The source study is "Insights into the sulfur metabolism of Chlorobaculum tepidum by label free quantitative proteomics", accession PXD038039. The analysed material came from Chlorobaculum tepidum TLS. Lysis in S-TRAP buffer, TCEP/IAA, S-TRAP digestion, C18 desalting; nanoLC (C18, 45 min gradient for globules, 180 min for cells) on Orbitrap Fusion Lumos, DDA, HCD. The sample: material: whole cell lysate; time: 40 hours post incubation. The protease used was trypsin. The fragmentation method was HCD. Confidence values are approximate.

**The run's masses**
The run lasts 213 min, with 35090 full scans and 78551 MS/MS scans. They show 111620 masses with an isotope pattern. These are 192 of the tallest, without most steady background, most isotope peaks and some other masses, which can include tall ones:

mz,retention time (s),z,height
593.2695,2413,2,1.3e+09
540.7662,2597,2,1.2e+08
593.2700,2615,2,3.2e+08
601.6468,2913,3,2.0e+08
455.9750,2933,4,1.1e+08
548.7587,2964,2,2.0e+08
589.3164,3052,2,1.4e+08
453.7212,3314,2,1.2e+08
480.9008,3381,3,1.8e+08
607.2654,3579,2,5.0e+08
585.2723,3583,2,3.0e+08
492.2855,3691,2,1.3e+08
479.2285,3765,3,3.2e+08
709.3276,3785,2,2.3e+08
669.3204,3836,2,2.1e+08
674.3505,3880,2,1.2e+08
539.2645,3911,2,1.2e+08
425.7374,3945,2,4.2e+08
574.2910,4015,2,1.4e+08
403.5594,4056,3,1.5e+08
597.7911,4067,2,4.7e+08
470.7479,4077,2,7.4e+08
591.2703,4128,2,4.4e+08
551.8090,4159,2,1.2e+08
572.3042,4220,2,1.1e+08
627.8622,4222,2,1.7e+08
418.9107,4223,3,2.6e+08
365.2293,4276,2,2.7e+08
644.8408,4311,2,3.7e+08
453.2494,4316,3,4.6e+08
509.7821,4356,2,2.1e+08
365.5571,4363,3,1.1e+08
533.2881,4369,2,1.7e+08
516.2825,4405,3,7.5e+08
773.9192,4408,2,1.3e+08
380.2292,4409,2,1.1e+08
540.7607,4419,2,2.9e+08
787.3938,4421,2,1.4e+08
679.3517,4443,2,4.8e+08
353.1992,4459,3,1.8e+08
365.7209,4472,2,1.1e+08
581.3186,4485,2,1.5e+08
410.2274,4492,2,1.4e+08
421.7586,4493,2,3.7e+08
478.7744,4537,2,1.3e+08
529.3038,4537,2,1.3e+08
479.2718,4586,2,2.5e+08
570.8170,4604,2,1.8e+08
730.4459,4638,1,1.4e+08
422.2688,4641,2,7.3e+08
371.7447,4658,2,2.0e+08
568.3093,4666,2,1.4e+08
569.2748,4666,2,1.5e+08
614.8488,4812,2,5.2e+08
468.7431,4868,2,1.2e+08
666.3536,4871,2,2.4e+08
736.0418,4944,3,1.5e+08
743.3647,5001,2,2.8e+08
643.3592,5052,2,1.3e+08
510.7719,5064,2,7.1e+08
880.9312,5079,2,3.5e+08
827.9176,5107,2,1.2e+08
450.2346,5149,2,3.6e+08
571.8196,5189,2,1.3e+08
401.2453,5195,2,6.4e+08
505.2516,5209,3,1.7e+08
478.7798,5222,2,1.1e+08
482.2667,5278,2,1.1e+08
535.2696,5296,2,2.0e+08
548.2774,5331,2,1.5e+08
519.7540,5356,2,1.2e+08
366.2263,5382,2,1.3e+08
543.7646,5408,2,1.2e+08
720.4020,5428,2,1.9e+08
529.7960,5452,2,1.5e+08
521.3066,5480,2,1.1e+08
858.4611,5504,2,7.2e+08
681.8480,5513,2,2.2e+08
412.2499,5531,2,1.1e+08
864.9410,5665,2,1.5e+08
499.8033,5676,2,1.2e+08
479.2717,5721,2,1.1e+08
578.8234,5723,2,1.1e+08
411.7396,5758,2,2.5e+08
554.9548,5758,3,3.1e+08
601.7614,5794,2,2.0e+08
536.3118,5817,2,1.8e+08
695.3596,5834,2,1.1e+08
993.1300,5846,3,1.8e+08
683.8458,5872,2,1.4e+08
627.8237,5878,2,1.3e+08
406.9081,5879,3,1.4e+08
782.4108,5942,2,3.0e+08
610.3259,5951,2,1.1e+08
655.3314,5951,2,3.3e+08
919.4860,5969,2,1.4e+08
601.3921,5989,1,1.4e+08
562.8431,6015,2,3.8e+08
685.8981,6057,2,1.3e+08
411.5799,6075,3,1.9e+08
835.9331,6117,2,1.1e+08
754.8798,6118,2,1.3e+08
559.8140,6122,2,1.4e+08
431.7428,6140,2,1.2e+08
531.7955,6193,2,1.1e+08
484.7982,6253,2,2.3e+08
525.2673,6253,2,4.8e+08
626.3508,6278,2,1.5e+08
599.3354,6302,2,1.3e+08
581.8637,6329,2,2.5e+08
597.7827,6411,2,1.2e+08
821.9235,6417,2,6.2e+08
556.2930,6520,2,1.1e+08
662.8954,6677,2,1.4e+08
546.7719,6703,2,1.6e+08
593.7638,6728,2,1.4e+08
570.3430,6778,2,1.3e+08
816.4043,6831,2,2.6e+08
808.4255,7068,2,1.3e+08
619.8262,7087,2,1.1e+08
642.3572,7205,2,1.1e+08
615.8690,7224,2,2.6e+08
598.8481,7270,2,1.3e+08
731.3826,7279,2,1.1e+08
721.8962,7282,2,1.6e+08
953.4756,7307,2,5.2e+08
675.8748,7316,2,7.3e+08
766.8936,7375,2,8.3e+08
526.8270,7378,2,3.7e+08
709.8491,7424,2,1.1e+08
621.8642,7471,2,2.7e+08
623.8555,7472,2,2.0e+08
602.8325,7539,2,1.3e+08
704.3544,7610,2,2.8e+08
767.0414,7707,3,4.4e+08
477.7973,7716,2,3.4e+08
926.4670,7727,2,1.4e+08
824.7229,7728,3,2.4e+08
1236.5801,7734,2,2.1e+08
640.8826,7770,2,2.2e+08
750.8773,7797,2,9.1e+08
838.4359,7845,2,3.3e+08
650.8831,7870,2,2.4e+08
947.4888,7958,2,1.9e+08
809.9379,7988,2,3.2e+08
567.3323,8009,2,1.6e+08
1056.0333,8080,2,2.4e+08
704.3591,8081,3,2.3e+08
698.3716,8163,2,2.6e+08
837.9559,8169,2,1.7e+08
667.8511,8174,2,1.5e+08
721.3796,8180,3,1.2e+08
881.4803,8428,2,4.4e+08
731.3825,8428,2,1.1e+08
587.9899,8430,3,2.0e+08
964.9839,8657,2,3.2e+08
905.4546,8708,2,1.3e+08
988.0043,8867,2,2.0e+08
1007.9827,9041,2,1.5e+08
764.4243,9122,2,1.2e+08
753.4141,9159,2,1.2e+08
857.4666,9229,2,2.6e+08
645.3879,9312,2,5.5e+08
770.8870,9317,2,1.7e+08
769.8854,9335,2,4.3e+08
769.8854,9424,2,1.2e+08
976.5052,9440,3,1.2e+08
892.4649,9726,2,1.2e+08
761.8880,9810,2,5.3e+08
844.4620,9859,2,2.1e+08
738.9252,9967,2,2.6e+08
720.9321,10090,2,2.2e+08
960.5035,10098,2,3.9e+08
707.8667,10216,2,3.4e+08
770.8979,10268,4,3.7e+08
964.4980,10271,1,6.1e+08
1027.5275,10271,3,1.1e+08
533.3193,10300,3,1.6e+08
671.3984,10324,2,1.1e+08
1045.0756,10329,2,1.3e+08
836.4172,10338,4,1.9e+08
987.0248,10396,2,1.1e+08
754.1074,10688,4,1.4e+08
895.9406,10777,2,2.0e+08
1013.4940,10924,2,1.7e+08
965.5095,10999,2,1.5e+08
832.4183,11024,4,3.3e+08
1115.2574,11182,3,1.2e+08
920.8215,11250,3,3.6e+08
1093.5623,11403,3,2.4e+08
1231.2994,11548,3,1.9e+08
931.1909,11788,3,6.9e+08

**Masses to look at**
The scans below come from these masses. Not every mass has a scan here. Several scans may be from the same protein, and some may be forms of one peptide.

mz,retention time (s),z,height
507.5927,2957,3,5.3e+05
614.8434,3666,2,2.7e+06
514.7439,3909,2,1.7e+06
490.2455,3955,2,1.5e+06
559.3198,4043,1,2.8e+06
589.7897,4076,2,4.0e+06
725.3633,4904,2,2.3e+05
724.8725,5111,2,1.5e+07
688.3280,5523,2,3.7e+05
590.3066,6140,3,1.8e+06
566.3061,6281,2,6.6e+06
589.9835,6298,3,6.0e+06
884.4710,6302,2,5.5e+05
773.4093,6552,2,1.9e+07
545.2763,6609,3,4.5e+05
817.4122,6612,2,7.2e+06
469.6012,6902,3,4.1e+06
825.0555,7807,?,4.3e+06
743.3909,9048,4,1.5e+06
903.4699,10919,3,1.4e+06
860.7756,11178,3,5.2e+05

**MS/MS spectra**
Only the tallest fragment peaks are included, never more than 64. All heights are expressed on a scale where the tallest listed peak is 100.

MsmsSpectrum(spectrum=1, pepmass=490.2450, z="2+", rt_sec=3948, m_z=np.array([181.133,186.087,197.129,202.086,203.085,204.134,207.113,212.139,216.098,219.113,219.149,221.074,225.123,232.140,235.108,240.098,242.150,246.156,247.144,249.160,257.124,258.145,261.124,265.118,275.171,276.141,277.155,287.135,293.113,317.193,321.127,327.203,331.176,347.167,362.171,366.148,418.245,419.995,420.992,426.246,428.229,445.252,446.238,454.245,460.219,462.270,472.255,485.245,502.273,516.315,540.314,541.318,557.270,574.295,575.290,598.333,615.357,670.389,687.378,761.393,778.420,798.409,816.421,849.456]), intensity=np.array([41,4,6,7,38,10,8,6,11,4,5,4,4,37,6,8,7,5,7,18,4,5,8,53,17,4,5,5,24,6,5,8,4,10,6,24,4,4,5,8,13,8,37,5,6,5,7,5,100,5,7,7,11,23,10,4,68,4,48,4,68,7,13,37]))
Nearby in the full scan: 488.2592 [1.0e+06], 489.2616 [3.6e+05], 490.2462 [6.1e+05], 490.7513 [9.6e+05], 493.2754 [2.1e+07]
Possible sequences:
1. YELQVDGR (prob. 99%)
Fragment matches:
232.14 → y2+
265.12 → a2+
293.11 → b2+
347.17 → y3+
428.23 → y4-H2O+
446.24 → y4+
557.27 → y5-NH3+
574.30 → y5+
687.38 → y6+
798.41 → y7-H2O+
816.42 → y7+

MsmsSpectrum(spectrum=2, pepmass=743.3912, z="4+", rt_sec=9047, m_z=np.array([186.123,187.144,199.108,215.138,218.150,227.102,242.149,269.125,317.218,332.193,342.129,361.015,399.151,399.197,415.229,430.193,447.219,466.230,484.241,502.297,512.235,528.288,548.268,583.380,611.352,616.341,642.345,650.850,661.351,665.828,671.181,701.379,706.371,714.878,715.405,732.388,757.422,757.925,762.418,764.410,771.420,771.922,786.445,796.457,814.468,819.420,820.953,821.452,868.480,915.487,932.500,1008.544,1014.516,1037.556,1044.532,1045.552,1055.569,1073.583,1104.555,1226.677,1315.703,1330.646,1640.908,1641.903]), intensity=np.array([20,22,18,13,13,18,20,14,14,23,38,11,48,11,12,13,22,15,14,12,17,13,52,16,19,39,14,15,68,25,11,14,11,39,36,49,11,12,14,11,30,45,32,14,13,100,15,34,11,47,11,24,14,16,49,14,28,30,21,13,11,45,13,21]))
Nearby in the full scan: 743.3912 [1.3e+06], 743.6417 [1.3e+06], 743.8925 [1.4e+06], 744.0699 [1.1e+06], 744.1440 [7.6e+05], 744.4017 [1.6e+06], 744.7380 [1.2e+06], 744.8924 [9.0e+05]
Possible sequences:
1. AGTGKPVKEGDFIQLVPEDGLSALTDNAK (prob. 99%)
Fragment matches:
186.12 → int. GK
187.14 → int. LT-CO
199.11 → int. PE-CO
215.14 → int. LT
218.15 → y2+
227.10 → int. PE
242.15 → int. IQ
269.13 → b4-H2O+
332.19 → y3+
342.13 → int. PED
399.15 → int. PEDG
415.23 → b5+
430.19 → y4-NH3+
447.22 → y4+
512.24 → int. PEDGL
548.27 → y5+
611.35 → b7+
650.85 → b13++
661.35 → y6+
665.83 → y13++
706.37 → b14-NH3++
714.88 → b14++
732.39 → y7+
762.42 → b15-H2O++
771.42 → b15++
771.92 → b15++ iso1
819.42 → y8+
820.95 → b16++
932.50 → y9+
1014.52 → y19-H2O++
1104.56 → y11+
1330.65 → y13+
1640.91 → b16+
1641.90 → b16+ iso1
Further peaks fit a co-eluting peptide: KLEIVGSSATSIEEAVNNAVAK, 3+, precursor 744.07. Ions: y3+ 317.22, y5+ 502.30, b5+ 583.38, y6+ 616.34, y7+ 715.41, y8+ 786.45, b8+ 814.47, y9+ 915.49, y10+ 1044.53, b11+ 1073.58, b13+ 1315.70

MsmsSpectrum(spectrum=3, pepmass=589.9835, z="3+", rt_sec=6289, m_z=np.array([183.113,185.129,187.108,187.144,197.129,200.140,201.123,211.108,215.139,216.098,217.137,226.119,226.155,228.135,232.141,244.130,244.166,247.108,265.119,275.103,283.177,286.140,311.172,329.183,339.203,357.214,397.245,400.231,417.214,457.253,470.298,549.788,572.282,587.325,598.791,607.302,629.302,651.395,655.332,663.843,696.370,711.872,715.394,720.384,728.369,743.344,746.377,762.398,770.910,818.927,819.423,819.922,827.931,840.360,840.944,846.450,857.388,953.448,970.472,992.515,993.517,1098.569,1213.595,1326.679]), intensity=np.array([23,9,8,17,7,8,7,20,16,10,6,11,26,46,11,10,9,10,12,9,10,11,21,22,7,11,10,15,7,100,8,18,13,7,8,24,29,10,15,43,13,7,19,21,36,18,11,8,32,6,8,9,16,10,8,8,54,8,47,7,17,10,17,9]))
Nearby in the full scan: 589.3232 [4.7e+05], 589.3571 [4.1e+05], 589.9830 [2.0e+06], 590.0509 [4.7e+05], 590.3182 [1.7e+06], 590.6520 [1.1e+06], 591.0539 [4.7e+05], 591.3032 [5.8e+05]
Possible sequences:
1. LNTLLDKLNNGDGPAGR (prob. 99%)
Fragment matches:
187.14 → int. TL-CO
197.13 → int. TL-H2O
200.14 → a2+
211.11 → b2-NH3+
215.14 → int. TL
216.10 → int. NT
226.12 → int. GPA
228.14 → b2+
232.14 → y2+
244.13 → int. DK
311.17 → b3-H2O+
329.18 → b3+
357.21 → int. LDK
400.23 → y4+
457.25 → y5+
470.30 → int. LLDK
549.79 → y11++
572.28 → y6+
598.79 → y12-NH3++
607.30 → y12++
629.30 → y7+
655.33 → y13-NH3++
663.84 → y13++
711.87 → y14-NH3++
720.38 → y14++
743.34 → y8+
762.40 → y15-NH3++
770.91 → y15++
818.93 → y16-H2O++
819.42 → y16-NH3++
819.92 → y16-NH3++ iso1
827.93 → y16++
840.36 → y9-NH3+
857.39 → y9+
953.45 → y10-NH3+
970.47 → y10+
1098.57 → y11+
1213.60 → y12+
1326.68 → y13+

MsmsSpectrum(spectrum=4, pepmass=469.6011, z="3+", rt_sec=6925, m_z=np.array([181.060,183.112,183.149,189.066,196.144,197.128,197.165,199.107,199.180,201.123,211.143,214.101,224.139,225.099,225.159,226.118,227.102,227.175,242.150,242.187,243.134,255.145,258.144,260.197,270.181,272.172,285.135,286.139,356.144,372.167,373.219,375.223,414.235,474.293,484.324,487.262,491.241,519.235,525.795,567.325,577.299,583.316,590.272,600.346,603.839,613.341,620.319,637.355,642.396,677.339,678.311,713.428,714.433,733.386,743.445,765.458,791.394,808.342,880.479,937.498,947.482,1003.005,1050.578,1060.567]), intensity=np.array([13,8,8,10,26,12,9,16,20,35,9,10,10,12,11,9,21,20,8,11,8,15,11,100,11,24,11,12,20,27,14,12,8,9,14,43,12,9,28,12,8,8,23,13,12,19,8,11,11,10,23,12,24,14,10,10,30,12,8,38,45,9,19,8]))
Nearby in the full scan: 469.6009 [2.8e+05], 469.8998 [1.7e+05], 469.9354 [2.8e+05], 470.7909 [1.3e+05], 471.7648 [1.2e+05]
Possible sequences:
1. SLGVLGDKYVDIK (prob. 99%)
Fragment matches:
183.11 → b2-H2O+
201.12 → b2+
242.19 → y2-H2O+
258.14 → b3+
260.20 → y2+
270.18 → int. LGV
286.14 → int. LGD
375.22 → y3+
414.24 → int. LGDK
474.29 → y4+
525.80 → y9++
603.84 → y11++
637.36 → y5+
880.48 → y7+
937.50 → y8+
1050.58 → y9+

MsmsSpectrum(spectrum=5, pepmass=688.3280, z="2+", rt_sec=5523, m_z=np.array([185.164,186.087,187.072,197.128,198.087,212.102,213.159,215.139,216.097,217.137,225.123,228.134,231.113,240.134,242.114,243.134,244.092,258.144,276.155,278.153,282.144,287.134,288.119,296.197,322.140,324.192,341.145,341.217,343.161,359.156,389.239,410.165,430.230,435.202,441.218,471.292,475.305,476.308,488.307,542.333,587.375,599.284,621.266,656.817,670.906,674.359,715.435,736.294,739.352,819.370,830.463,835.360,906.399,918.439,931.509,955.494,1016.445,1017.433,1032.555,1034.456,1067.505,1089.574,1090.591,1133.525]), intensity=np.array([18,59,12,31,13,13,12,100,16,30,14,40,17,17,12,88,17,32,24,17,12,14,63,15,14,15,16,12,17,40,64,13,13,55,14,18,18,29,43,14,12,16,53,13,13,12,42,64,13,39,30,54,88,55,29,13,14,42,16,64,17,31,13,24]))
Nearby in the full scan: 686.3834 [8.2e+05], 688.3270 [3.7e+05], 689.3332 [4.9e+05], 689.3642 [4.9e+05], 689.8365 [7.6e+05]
Possible sequences:
1. ELVQAVDADMER (prob. 99%)
Fragment matches:
215.14 → a2+
225.12 → b2-H2O+
243.13 → b2+
287.13 → y2-NH3+
324.19 → b3-H2O+
341.22 → int. LVQ
435.20 → y3+
621.27 → y5+
736.29 → y6+
835.36 → y7+
906.40 → y8+
1016.45 → y9-H2O+
1017.43 → y9-NH3+
1034.46 → y9+
1133.53 → y10+

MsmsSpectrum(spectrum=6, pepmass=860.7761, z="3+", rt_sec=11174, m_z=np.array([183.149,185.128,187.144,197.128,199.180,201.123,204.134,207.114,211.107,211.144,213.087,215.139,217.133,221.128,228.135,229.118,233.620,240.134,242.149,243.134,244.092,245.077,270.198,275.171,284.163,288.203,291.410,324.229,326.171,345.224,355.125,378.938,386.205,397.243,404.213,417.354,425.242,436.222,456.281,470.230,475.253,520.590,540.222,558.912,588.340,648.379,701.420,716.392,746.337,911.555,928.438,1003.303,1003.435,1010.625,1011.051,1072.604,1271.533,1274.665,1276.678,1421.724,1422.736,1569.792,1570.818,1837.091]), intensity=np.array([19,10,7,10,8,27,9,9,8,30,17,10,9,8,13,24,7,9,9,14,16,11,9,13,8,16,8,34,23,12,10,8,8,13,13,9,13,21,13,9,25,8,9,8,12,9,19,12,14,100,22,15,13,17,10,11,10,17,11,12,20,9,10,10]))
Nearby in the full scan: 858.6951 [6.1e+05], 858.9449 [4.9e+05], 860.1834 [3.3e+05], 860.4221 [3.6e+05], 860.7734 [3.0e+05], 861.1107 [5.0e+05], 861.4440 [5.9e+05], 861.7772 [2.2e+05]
Possible sequences:
1. TASLDEFADTGYADLVPLLIAEAGK (prob. 90%)
Fragment matches:
204.13 → y2+
275.17 → y3+
324.23 → int. PLL
386.21 → y4-H2O+
404.21 → y4+
425.24 → int. DLVP
456.28 → y9++
470.23 → b5-H2O+
475.25 → y5+
588.34 → y6+
701.42 → y7+
746.34 → b7-H2O+
911.56 → y9+
1010.63 → y10+
1271.53 → b12+

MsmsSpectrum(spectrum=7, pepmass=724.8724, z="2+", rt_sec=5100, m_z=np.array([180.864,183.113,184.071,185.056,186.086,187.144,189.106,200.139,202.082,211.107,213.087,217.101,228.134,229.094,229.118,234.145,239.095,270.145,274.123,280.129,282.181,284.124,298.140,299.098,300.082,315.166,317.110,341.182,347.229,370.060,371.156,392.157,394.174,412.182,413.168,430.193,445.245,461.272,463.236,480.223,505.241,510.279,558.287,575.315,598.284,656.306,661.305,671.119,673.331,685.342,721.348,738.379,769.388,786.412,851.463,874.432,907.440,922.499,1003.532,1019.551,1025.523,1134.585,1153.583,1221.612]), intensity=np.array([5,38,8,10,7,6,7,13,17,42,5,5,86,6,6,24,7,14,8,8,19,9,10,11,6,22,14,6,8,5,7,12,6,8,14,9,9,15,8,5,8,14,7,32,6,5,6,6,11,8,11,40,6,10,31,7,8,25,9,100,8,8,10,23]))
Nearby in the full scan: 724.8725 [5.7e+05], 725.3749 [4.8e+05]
Possible sequences:
1. LNSDPALYNNLSK (prob. 99%)
Fragment matches:
184.07 → int. NS-H2O
200.14 → a2+
202.08 → int. NS
211.11 → b2-NH3+
213.09 → int. DP
228.13 → b2+
229.09 → int. NN
234.15 → y2+
282.18 → int. PAL
284.12 → int. DPA
298.14 → b3-NH3+
299.10 → int. NSD-H2O
315.17 → b3+
317.11 → int. NSD
347.23 → y3+
371.16 → int. SDPA
392.16 → int. YNN
412.18 → b4-H2O+
413.17 → b4-NH3+
430.19 → b4+
445.25 → int. PALY
461.27 → y4+
505.24 → int. LYNN
510.28 → y9++
558.29 → y5-NH3+
575.32 → y5+
598.28 → b6+
673.33 → int. PALYNN
721.35 → y6-NH3+
738.38 → y6+
851.46 → y7+
874.43 → b8+
922.50 → y8+
1019.55 → y9+
1134.59 → y10+
1221.61 → y11+

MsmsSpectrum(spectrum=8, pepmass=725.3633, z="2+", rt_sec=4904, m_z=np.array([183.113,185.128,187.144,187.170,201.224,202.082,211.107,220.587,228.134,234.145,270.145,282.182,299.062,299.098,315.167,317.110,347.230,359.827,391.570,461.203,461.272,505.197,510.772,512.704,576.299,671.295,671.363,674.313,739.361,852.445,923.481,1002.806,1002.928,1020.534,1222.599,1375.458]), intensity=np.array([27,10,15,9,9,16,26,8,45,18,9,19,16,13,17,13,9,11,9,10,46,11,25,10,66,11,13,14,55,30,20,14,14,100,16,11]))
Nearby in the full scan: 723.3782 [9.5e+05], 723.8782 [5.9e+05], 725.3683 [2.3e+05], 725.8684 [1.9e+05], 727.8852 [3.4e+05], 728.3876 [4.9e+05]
Compared with scan 7, this peptide measures about 0.98 Da heavier. Recurring here: scan 7's b2+, b3+, y2+, y3+ and y4+. Shifted by that mass: scan 7's y5+ to 576.30, y6+ to 739.36, y7+ to 852.45, y8+ to 923.48, y9+ to 1020.53.
Possible sequences:
1. LNSDPALYN[Deamidated]NLSK (prob. 90%)
2. LNSDPALYNN[Deamidated]LSK (prob. 10%)
These differ only in where the modification sits.
Fragment matches, taking the likeliest candidate:
185.13 → int. AL
202.08 → int. NS
211.11 → b2-NH3+
228.13 → b2+
234.15 → y2+
282.18 → int. PAL
299.10 → int. NSD-H2O
315.17 → b3+
317.11 → int. NSD
347.23 → y3+
461.27 → y4+
510.77 → y9++
576.30 → y5+
674.31 → int. PALYN[Deamidated]N
739.36 → y6+
852.45 → y7+
923.48 → y8+
1020.53 → y9+
1222.60 → y11+

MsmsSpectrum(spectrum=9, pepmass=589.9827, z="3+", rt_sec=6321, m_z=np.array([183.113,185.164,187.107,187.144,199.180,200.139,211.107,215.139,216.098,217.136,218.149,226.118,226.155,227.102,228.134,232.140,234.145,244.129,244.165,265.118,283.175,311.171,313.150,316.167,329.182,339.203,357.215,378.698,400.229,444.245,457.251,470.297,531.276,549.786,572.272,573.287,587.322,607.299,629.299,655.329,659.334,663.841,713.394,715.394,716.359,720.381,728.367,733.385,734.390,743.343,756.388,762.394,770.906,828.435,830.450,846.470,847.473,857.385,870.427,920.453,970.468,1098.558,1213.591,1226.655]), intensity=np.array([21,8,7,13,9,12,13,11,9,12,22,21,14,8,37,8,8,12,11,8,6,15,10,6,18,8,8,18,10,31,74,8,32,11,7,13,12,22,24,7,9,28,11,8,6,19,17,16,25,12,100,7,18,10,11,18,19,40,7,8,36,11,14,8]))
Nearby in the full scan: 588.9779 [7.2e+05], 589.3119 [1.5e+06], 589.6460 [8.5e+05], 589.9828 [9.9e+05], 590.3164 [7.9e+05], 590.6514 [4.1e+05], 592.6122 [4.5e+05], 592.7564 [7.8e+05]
The same precursor as scan 3. Shared peaks include that scan's y10+, y11+, y11++, y12+, y12++, y13++, y14++ and y15++.
Possible sequences:
1. LNTLLDKLNNGDGPAGR (prob. 99%)
Fragment matches:
187.14 → int. TL-CO
200.14 → a2+
211.11 → b2-NH3+
215.14 → int. TL
216.10 → int. NT
226.12 → int. GPA
228.13 → b2+
232.14 → y2+
244.13 → int. DK
311.17 → b3-H2O+
329.18 → b3+
357.22 → int. LDK
400.23 → y4+
457.25 → y5+
470.30 → int. LLDK
549.79 → y11++
607.30 → y12++
629.30 → y7+
655.33 → y13-NH3++
663.84 → y13++
720.38 → y14++
733.39 → b14++
743.34 → y8+
762.39 → y15-NH3++
770.91 → y15++
857.39 → y9+
970.47 → y10+
1098.56 → y11+
1213.59 → y12+
Further peaks fit a co-eluting peptide: YKDVLNLYPQSPEAK, 3+, precursor 588.98. Ions: y2+ 218.15, y4+ 444.25, y5+ 531.28, y6+ 659.33, y7+ 756.39, b7+ 846.47

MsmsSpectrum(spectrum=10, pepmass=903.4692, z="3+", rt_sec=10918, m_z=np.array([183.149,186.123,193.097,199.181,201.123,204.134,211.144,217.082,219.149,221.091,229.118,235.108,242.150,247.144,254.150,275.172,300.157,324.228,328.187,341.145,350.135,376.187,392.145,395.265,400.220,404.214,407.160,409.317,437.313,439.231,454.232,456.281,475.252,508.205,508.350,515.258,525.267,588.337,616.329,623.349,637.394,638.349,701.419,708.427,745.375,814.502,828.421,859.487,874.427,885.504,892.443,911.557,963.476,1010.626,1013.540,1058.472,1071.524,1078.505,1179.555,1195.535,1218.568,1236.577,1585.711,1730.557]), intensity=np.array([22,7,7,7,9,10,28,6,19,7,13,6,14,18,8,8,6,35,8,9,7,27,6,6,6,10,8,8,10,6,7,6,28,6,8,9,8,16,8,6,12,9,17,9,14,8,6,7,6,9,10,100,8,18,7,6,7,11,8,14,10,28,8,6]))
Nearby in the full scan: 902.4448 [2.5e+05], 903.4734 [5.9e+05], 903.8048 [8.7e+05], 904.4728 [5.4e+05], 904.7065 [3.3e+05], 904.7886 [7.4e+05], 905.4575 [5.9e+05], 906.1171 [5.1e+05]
Against scan 6, the neutral mass is about 128.08 Da heavier. Shared peaks include scan 6's y3+, y4+, y5+, y6+, y7+, y9+, y9++ and y10+.
Possible sequences:
1. KTASLDEFADTGYADLVPLLIAEAGK (prob. 99%)
Fragment matches:
183.15 → int. PL-CO
186.12 → y2-H2O+
193.10 → int. GY-CO
201.12 → int. SL
204.13 → y2+
211.14 → int. PL
217.08 → int. DT
221.09 → int. GY
229.12 → int. LD
235.11 → int. YA
242.15 → b5-H2O++
275.17 → y3+
300.16 → b6-NH3++
324.23 → int. PLL
328.19 → int. DLV
350.14 → int. YAD
392.15 → int. DEF
404.21 → y4+
407.16 → int. GYAD
437.31 → int. PLLI
456.28 → y9++
475.25 → y5+
508.35 → int. PLLIA
588.34 → y6+
616.33 → b6+
637.39 → int. PLLIAE
701.42 → y7+
745.38 → b7+
814.50 → y8+
874.43 → b8-H2O+
892.44 → b8+
911.56 → y9+
963.48 → b9+
1010.63 → y10+
1078.51 → b10+
1179.56 → b11+
1218.57 → b12-H2O+
1236.58 → b12+
1585.71 → b15+

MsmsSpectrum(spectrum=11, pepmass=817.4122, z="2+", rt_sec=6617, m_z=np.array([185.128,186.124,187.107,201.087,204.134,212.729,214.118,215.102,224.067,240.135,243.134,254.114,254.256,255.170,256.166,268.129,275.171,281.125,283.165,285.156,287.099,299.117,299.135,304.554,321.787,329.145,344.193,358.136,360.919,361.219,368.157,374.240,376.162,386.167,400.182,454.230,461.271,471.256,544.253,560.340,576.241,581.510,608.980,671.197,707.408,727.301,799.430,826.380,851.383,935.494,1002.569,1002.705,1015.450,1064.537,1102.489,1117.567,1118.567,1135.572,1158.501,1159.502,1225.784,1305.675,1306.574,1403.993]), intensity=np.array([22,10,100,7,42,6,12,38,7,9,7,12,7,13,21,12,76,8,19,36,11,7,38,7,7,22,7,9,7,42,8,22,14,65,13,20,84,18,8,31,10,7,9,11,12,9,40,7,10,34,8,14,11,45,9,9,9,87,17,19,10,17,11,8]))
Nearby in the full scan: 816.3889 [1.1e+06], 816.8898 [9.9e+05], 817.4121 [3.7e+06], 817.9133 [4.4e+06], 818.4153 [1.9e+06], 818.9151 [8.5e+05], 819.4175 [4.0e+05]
Possible sequences:
1. DVNGLAENNFVSVAGK (prob. 99%)
Fragment matches:
185.13 → int. LA
186.12 → y2-H2O+
187.11 → a2+
201.09 → int. AE
204.13 → y2+
214.12 → int. VN
215.10 → b2+
275.17 → y3+
285.16 → int. NGL
329.15 → b3+
358.14 → int. ENN
368.16 → b4-H2O+
374.24 → y4+
376.16 → int. NNF
386.17 → b4+
461.27 → y5+
560.34 → y6+
707.41 → y7+
935.49 → y9+
1064.54 → y10+
1117.57 → y11-H2O+
1118.57 → y11-H2O+ iso1
1135.57 → y11+
1305.68 → y13+

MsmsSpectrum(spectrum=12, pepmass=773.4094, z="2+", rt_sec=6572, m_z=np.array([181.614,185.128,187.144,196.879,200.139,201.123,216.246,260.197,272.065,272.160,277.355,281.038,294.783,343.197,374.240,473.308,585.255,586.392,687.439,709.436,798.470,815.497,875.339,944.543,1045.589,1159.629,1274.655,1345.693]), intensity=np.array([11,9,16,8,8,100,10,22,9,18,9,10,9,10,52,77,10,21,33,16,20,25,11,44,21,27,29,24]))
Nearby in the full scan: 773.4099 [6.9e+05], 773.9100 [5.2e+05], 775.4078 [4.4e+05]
Possible sequences:
1. SLADNTEQTIVNLK (prob. 99%)
Fragment matches:
185.13 → int. LA
201.12 → b2+
260.20 → y2+
272.16 → b3+
343.20 → int. QTI
374.24 → y3+
473.31 → y4+
585.26 → b6-NH3+
586.39 → y5+
687.44 → y6+
798.47 → y7-NH3+
815.50 → y7+
944.54 → y8+
1045.59 → y9+
1159.63 → y10+
1274.66 → y11+
1345.69 → y12+

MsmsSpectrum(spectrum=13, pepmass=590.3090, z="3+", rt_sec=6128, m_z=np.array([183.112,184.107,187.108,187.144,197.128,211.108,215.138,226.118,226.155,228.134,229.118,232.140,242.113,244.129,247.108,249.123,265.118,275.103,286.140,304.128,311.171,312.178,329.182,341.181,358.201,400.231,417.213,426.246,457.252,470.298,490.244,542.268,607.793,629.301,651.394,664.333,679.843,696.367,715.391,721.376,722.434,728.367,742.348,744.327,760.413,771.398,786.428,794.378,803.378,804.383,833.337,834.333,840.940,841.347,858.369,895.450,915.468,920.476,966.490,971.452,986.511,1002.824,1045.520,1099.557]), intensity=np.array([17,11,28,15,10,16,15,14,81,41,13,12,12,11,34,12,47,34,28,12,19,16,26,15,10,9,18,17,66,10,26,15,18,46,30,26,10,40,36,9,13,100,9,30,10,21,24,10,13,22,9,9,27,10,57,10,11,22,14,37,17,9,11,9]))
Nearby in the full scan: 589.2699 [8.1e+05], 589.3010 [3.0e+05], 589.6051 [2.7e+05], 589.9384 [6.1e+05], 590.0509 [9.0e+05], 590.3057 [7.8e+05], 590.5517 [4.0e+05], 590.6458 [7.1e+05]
Against scan 3, the neutral mass is about 0.98 Da heavier. Recurring here: scan 3's b2+, b3+, y2+, y4+, y5+ and y7+. Shifted by that mass, divided by the ion's charge: that scan's y8+ to 744.33, y9+ to 858.37, y10+ to 971.45, y11+ to 1099.56, y12++ to 607.79.
Possible sequences:
1. LNTLLDKLNN[Deamidated]GDGPAGR (prob. 99%)
Fragment matches:
211.11 → b2-NH3+
226.12 → int. GPA
228.13 → b2+
232.14 → y2+
311.17 → b3-H2O+
329.18 → b3+
400.23 → y4+
457.25 → y5+
470.30 → int. LLDK
607.79 → y12++
629.30 → y7+
664.33 → y13++
744.33 → y8+
771.40 → y15++
841.35 → y9-NH3+
858.37 → y9+
971.45 → y10+
1099.56 → y11+

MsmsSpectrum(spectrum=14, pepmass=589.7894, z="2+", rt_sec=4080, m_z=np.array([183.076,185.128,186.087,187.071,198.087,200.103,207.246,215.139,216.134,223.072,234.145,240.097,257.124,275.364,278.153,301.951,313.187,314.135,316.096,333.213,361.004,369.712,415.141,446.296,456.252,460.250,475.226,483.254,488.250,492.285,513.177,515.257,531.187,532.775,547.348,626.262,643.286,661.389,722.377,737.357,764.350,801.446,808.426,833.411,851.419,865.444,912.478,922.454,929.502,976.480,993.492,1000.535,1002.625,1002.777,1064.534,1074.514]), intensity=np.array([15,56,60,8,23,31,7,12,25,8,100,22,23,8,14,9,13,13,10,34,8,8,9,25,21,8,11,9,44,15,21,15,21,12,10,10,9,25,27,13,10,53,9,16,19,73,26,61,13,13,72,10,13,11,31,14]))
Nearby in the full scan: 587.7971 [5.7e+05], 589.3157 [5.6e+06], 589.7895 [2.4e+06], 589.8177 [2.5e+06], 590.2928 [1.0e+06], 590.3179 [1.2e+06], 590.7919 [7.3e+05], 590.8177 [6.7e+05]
Possible sequences:
1. NAAAETETLMK (prob. 99%)
Fragment matches:
186.09 → b2+
240.10 → b3-NH3+
257.12 → b3+
278.15 → y2+
475.23 → int. ETLM
488.25 → y9-H2O++
492.29 → y4+
722.38 → y6+
833.41 → y7-H2O+
851.42 → y7+
922.45 → y8+
993.49 → y9+
1064.53 → y10+
Further peaks fit a co-eluting peptide: IAQGM[Oxidation]NTLVSK, 2+, precursor 589.32. Ions: b2+ 185.13, y2+ 234.15, b3+ 313.19, y3+ 333.21, y4+ 446.30, y5+ 547.35, y6+ 661.39, y7+ 808.43, y8+ 865.44

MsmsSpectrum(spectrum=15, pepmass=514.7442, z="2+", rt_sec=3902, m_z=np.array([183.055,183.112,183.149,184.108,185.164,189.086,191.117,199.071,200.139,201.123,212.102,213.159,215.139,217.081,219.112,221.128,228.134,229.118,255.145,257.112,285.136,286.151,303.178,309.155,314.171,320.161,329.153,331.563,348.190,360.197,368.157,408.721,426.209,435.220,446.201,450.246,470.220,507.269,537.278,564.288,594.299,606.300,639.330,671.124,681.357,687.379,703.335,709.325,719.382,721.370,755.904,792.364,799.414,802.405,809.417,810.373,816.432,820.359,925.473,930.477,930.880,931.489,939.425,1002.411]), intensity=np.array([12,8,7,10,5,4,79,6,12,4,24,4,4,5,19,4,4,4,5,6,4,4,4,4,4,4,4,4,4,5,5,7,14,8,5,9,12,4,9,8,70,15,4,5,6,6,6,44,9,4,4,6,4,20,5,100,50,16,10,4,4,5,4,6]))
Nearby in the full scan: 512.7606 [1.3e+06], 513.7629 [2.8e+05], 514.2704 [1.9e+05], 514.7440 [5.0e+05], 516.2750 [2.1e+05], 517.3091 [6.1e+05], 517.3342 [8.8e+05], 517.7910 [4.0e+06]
Possible sequences:
1. AFTDGSFQR (prob. 99%)
Fragment matches:
189.09 → int. TD-CO
191.12 → a2+
199.07 → int. TD-H2O
217.08 → int. TD
219.11 → b2+
286.15 → y2-NH3+
303.18 → y2+
320.16 → b3+
450.25 → y3+
470.22 → y8-H2O++
537.28 → y4+
594.30 → y5+
709.33 → y6+
792.36 → y7-H2O+
810.37 → y7+
939.43 → y8-H2O+

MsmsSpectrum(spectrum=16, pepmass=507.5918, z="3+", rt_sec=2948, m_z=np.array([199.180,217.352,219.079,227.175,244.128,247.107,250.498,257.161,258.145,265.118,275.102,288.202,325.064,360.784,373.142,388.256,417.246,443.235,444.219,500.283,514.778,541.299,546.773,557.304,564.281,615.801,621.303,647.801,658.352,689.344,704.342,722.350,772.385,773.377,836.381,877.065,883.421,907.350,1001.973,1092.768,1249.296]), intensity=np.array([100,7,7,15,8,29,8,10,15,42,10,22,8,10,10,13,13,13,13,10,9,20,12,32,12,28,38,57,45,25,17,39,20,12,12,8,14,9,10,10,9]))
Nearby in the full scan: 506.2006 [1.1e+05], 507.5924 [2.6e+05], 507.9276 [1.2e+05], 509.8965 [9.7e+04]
Possible sequences:
1. LISDKQM[Oxidation]GEDLQK (prob. 99%)
Fragment matches:
199.18 → a2+
227.18 → b2+
257.16 → y2-H2O+
258.15 → y2-NH3+
388.26 → y3+
546.77 → y9++
615.80 → y11-CH4SO++
647.80 → y11++
689.34 → y6+
704.34 → y12++
772.39 → y7-CH4SO+
836.38 → y7+
Further peaks fit a co-eluting peptide: EYTGM[Oxidation]EIR, 2+, precursor 507.73. Ions: y2+ 288.20, y3+ 417.25, y4+ 564.28, y5+ 621.30, y6+ 722.35

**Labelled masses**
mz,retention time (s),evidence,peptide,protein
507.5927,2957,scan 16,LISDKQM[Oxidation]GEDLQK,vpsC
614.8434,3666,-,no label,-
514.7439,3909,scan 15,AFTDGSFQR,"Lipoate-protein ligase A, putative (Q8KCS1)"
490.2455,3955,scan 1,YELQVDGR,"Lipoate-protein ligase A, putative (Q8KCS1)"
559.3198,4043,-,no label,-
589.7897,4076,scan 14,NAAAETETLMK,vpsC
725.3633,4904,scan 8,LNSDPALYN[Deamidated]NLSK (site uncertain),vpsC
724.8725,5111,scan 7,LNSDPALYNNLSK,vpsC
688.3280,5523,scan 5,ELVQAVDADMER,"Lipoate-protein ligase A, putative (Q8KCS1)"
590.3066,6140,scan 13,LNTLLDKLNN[Deamidated]GDGPAGR,vpsC
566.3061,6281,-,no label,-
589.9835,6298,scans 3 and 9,LNTLLDKLNNGDGPAGR,vpsC
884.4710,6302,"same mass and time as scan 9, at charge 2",LNTLLDKLNNGDGPAGR,vpsC
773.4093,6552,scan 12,SLADNTEQTIVNLK,vpsC
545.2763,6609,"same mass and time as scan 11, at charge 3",DVNGLAENNFVSVAGK,vpsC
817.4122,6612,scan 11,DVNGLAENNFVSVAGK,vpsC
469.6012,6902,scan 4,SLGVLGDKYVDIK,vpsC
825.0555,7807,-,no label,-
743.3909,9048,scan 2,AGTGKPVKEGDFIQLVPEDGLSALTDNAK,vpsC
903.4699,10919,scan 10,KTASLDEFADTGYADLVPLLIAEAGK,"Lipoate-protein ligase A, putative (Q8KCS1)"
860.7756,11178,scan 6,TASLDEFADTGYADLVPLLIAEAGK,"Lipoate-protein ligase A, putative (Q8KCS1)"

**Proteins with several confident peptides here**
- Scans 1, 5, 6, 10 and 15: 5 peptides of Lipoate-protein ligase A, putative (CT1342, Q8KCS1). These scans cover residues 3-11, 131-138 and 177-214 of its 238 residues.
- Scans 2, 3, 4, 7, 8, 9, 11, 12, 13, 14 and 16: 8 peptides of VpsC protein (vpsC, Q8KFK1). These scans cover residues 51-66, 109-150, 156-185, 219-243 and 255-267 of its 292 residues.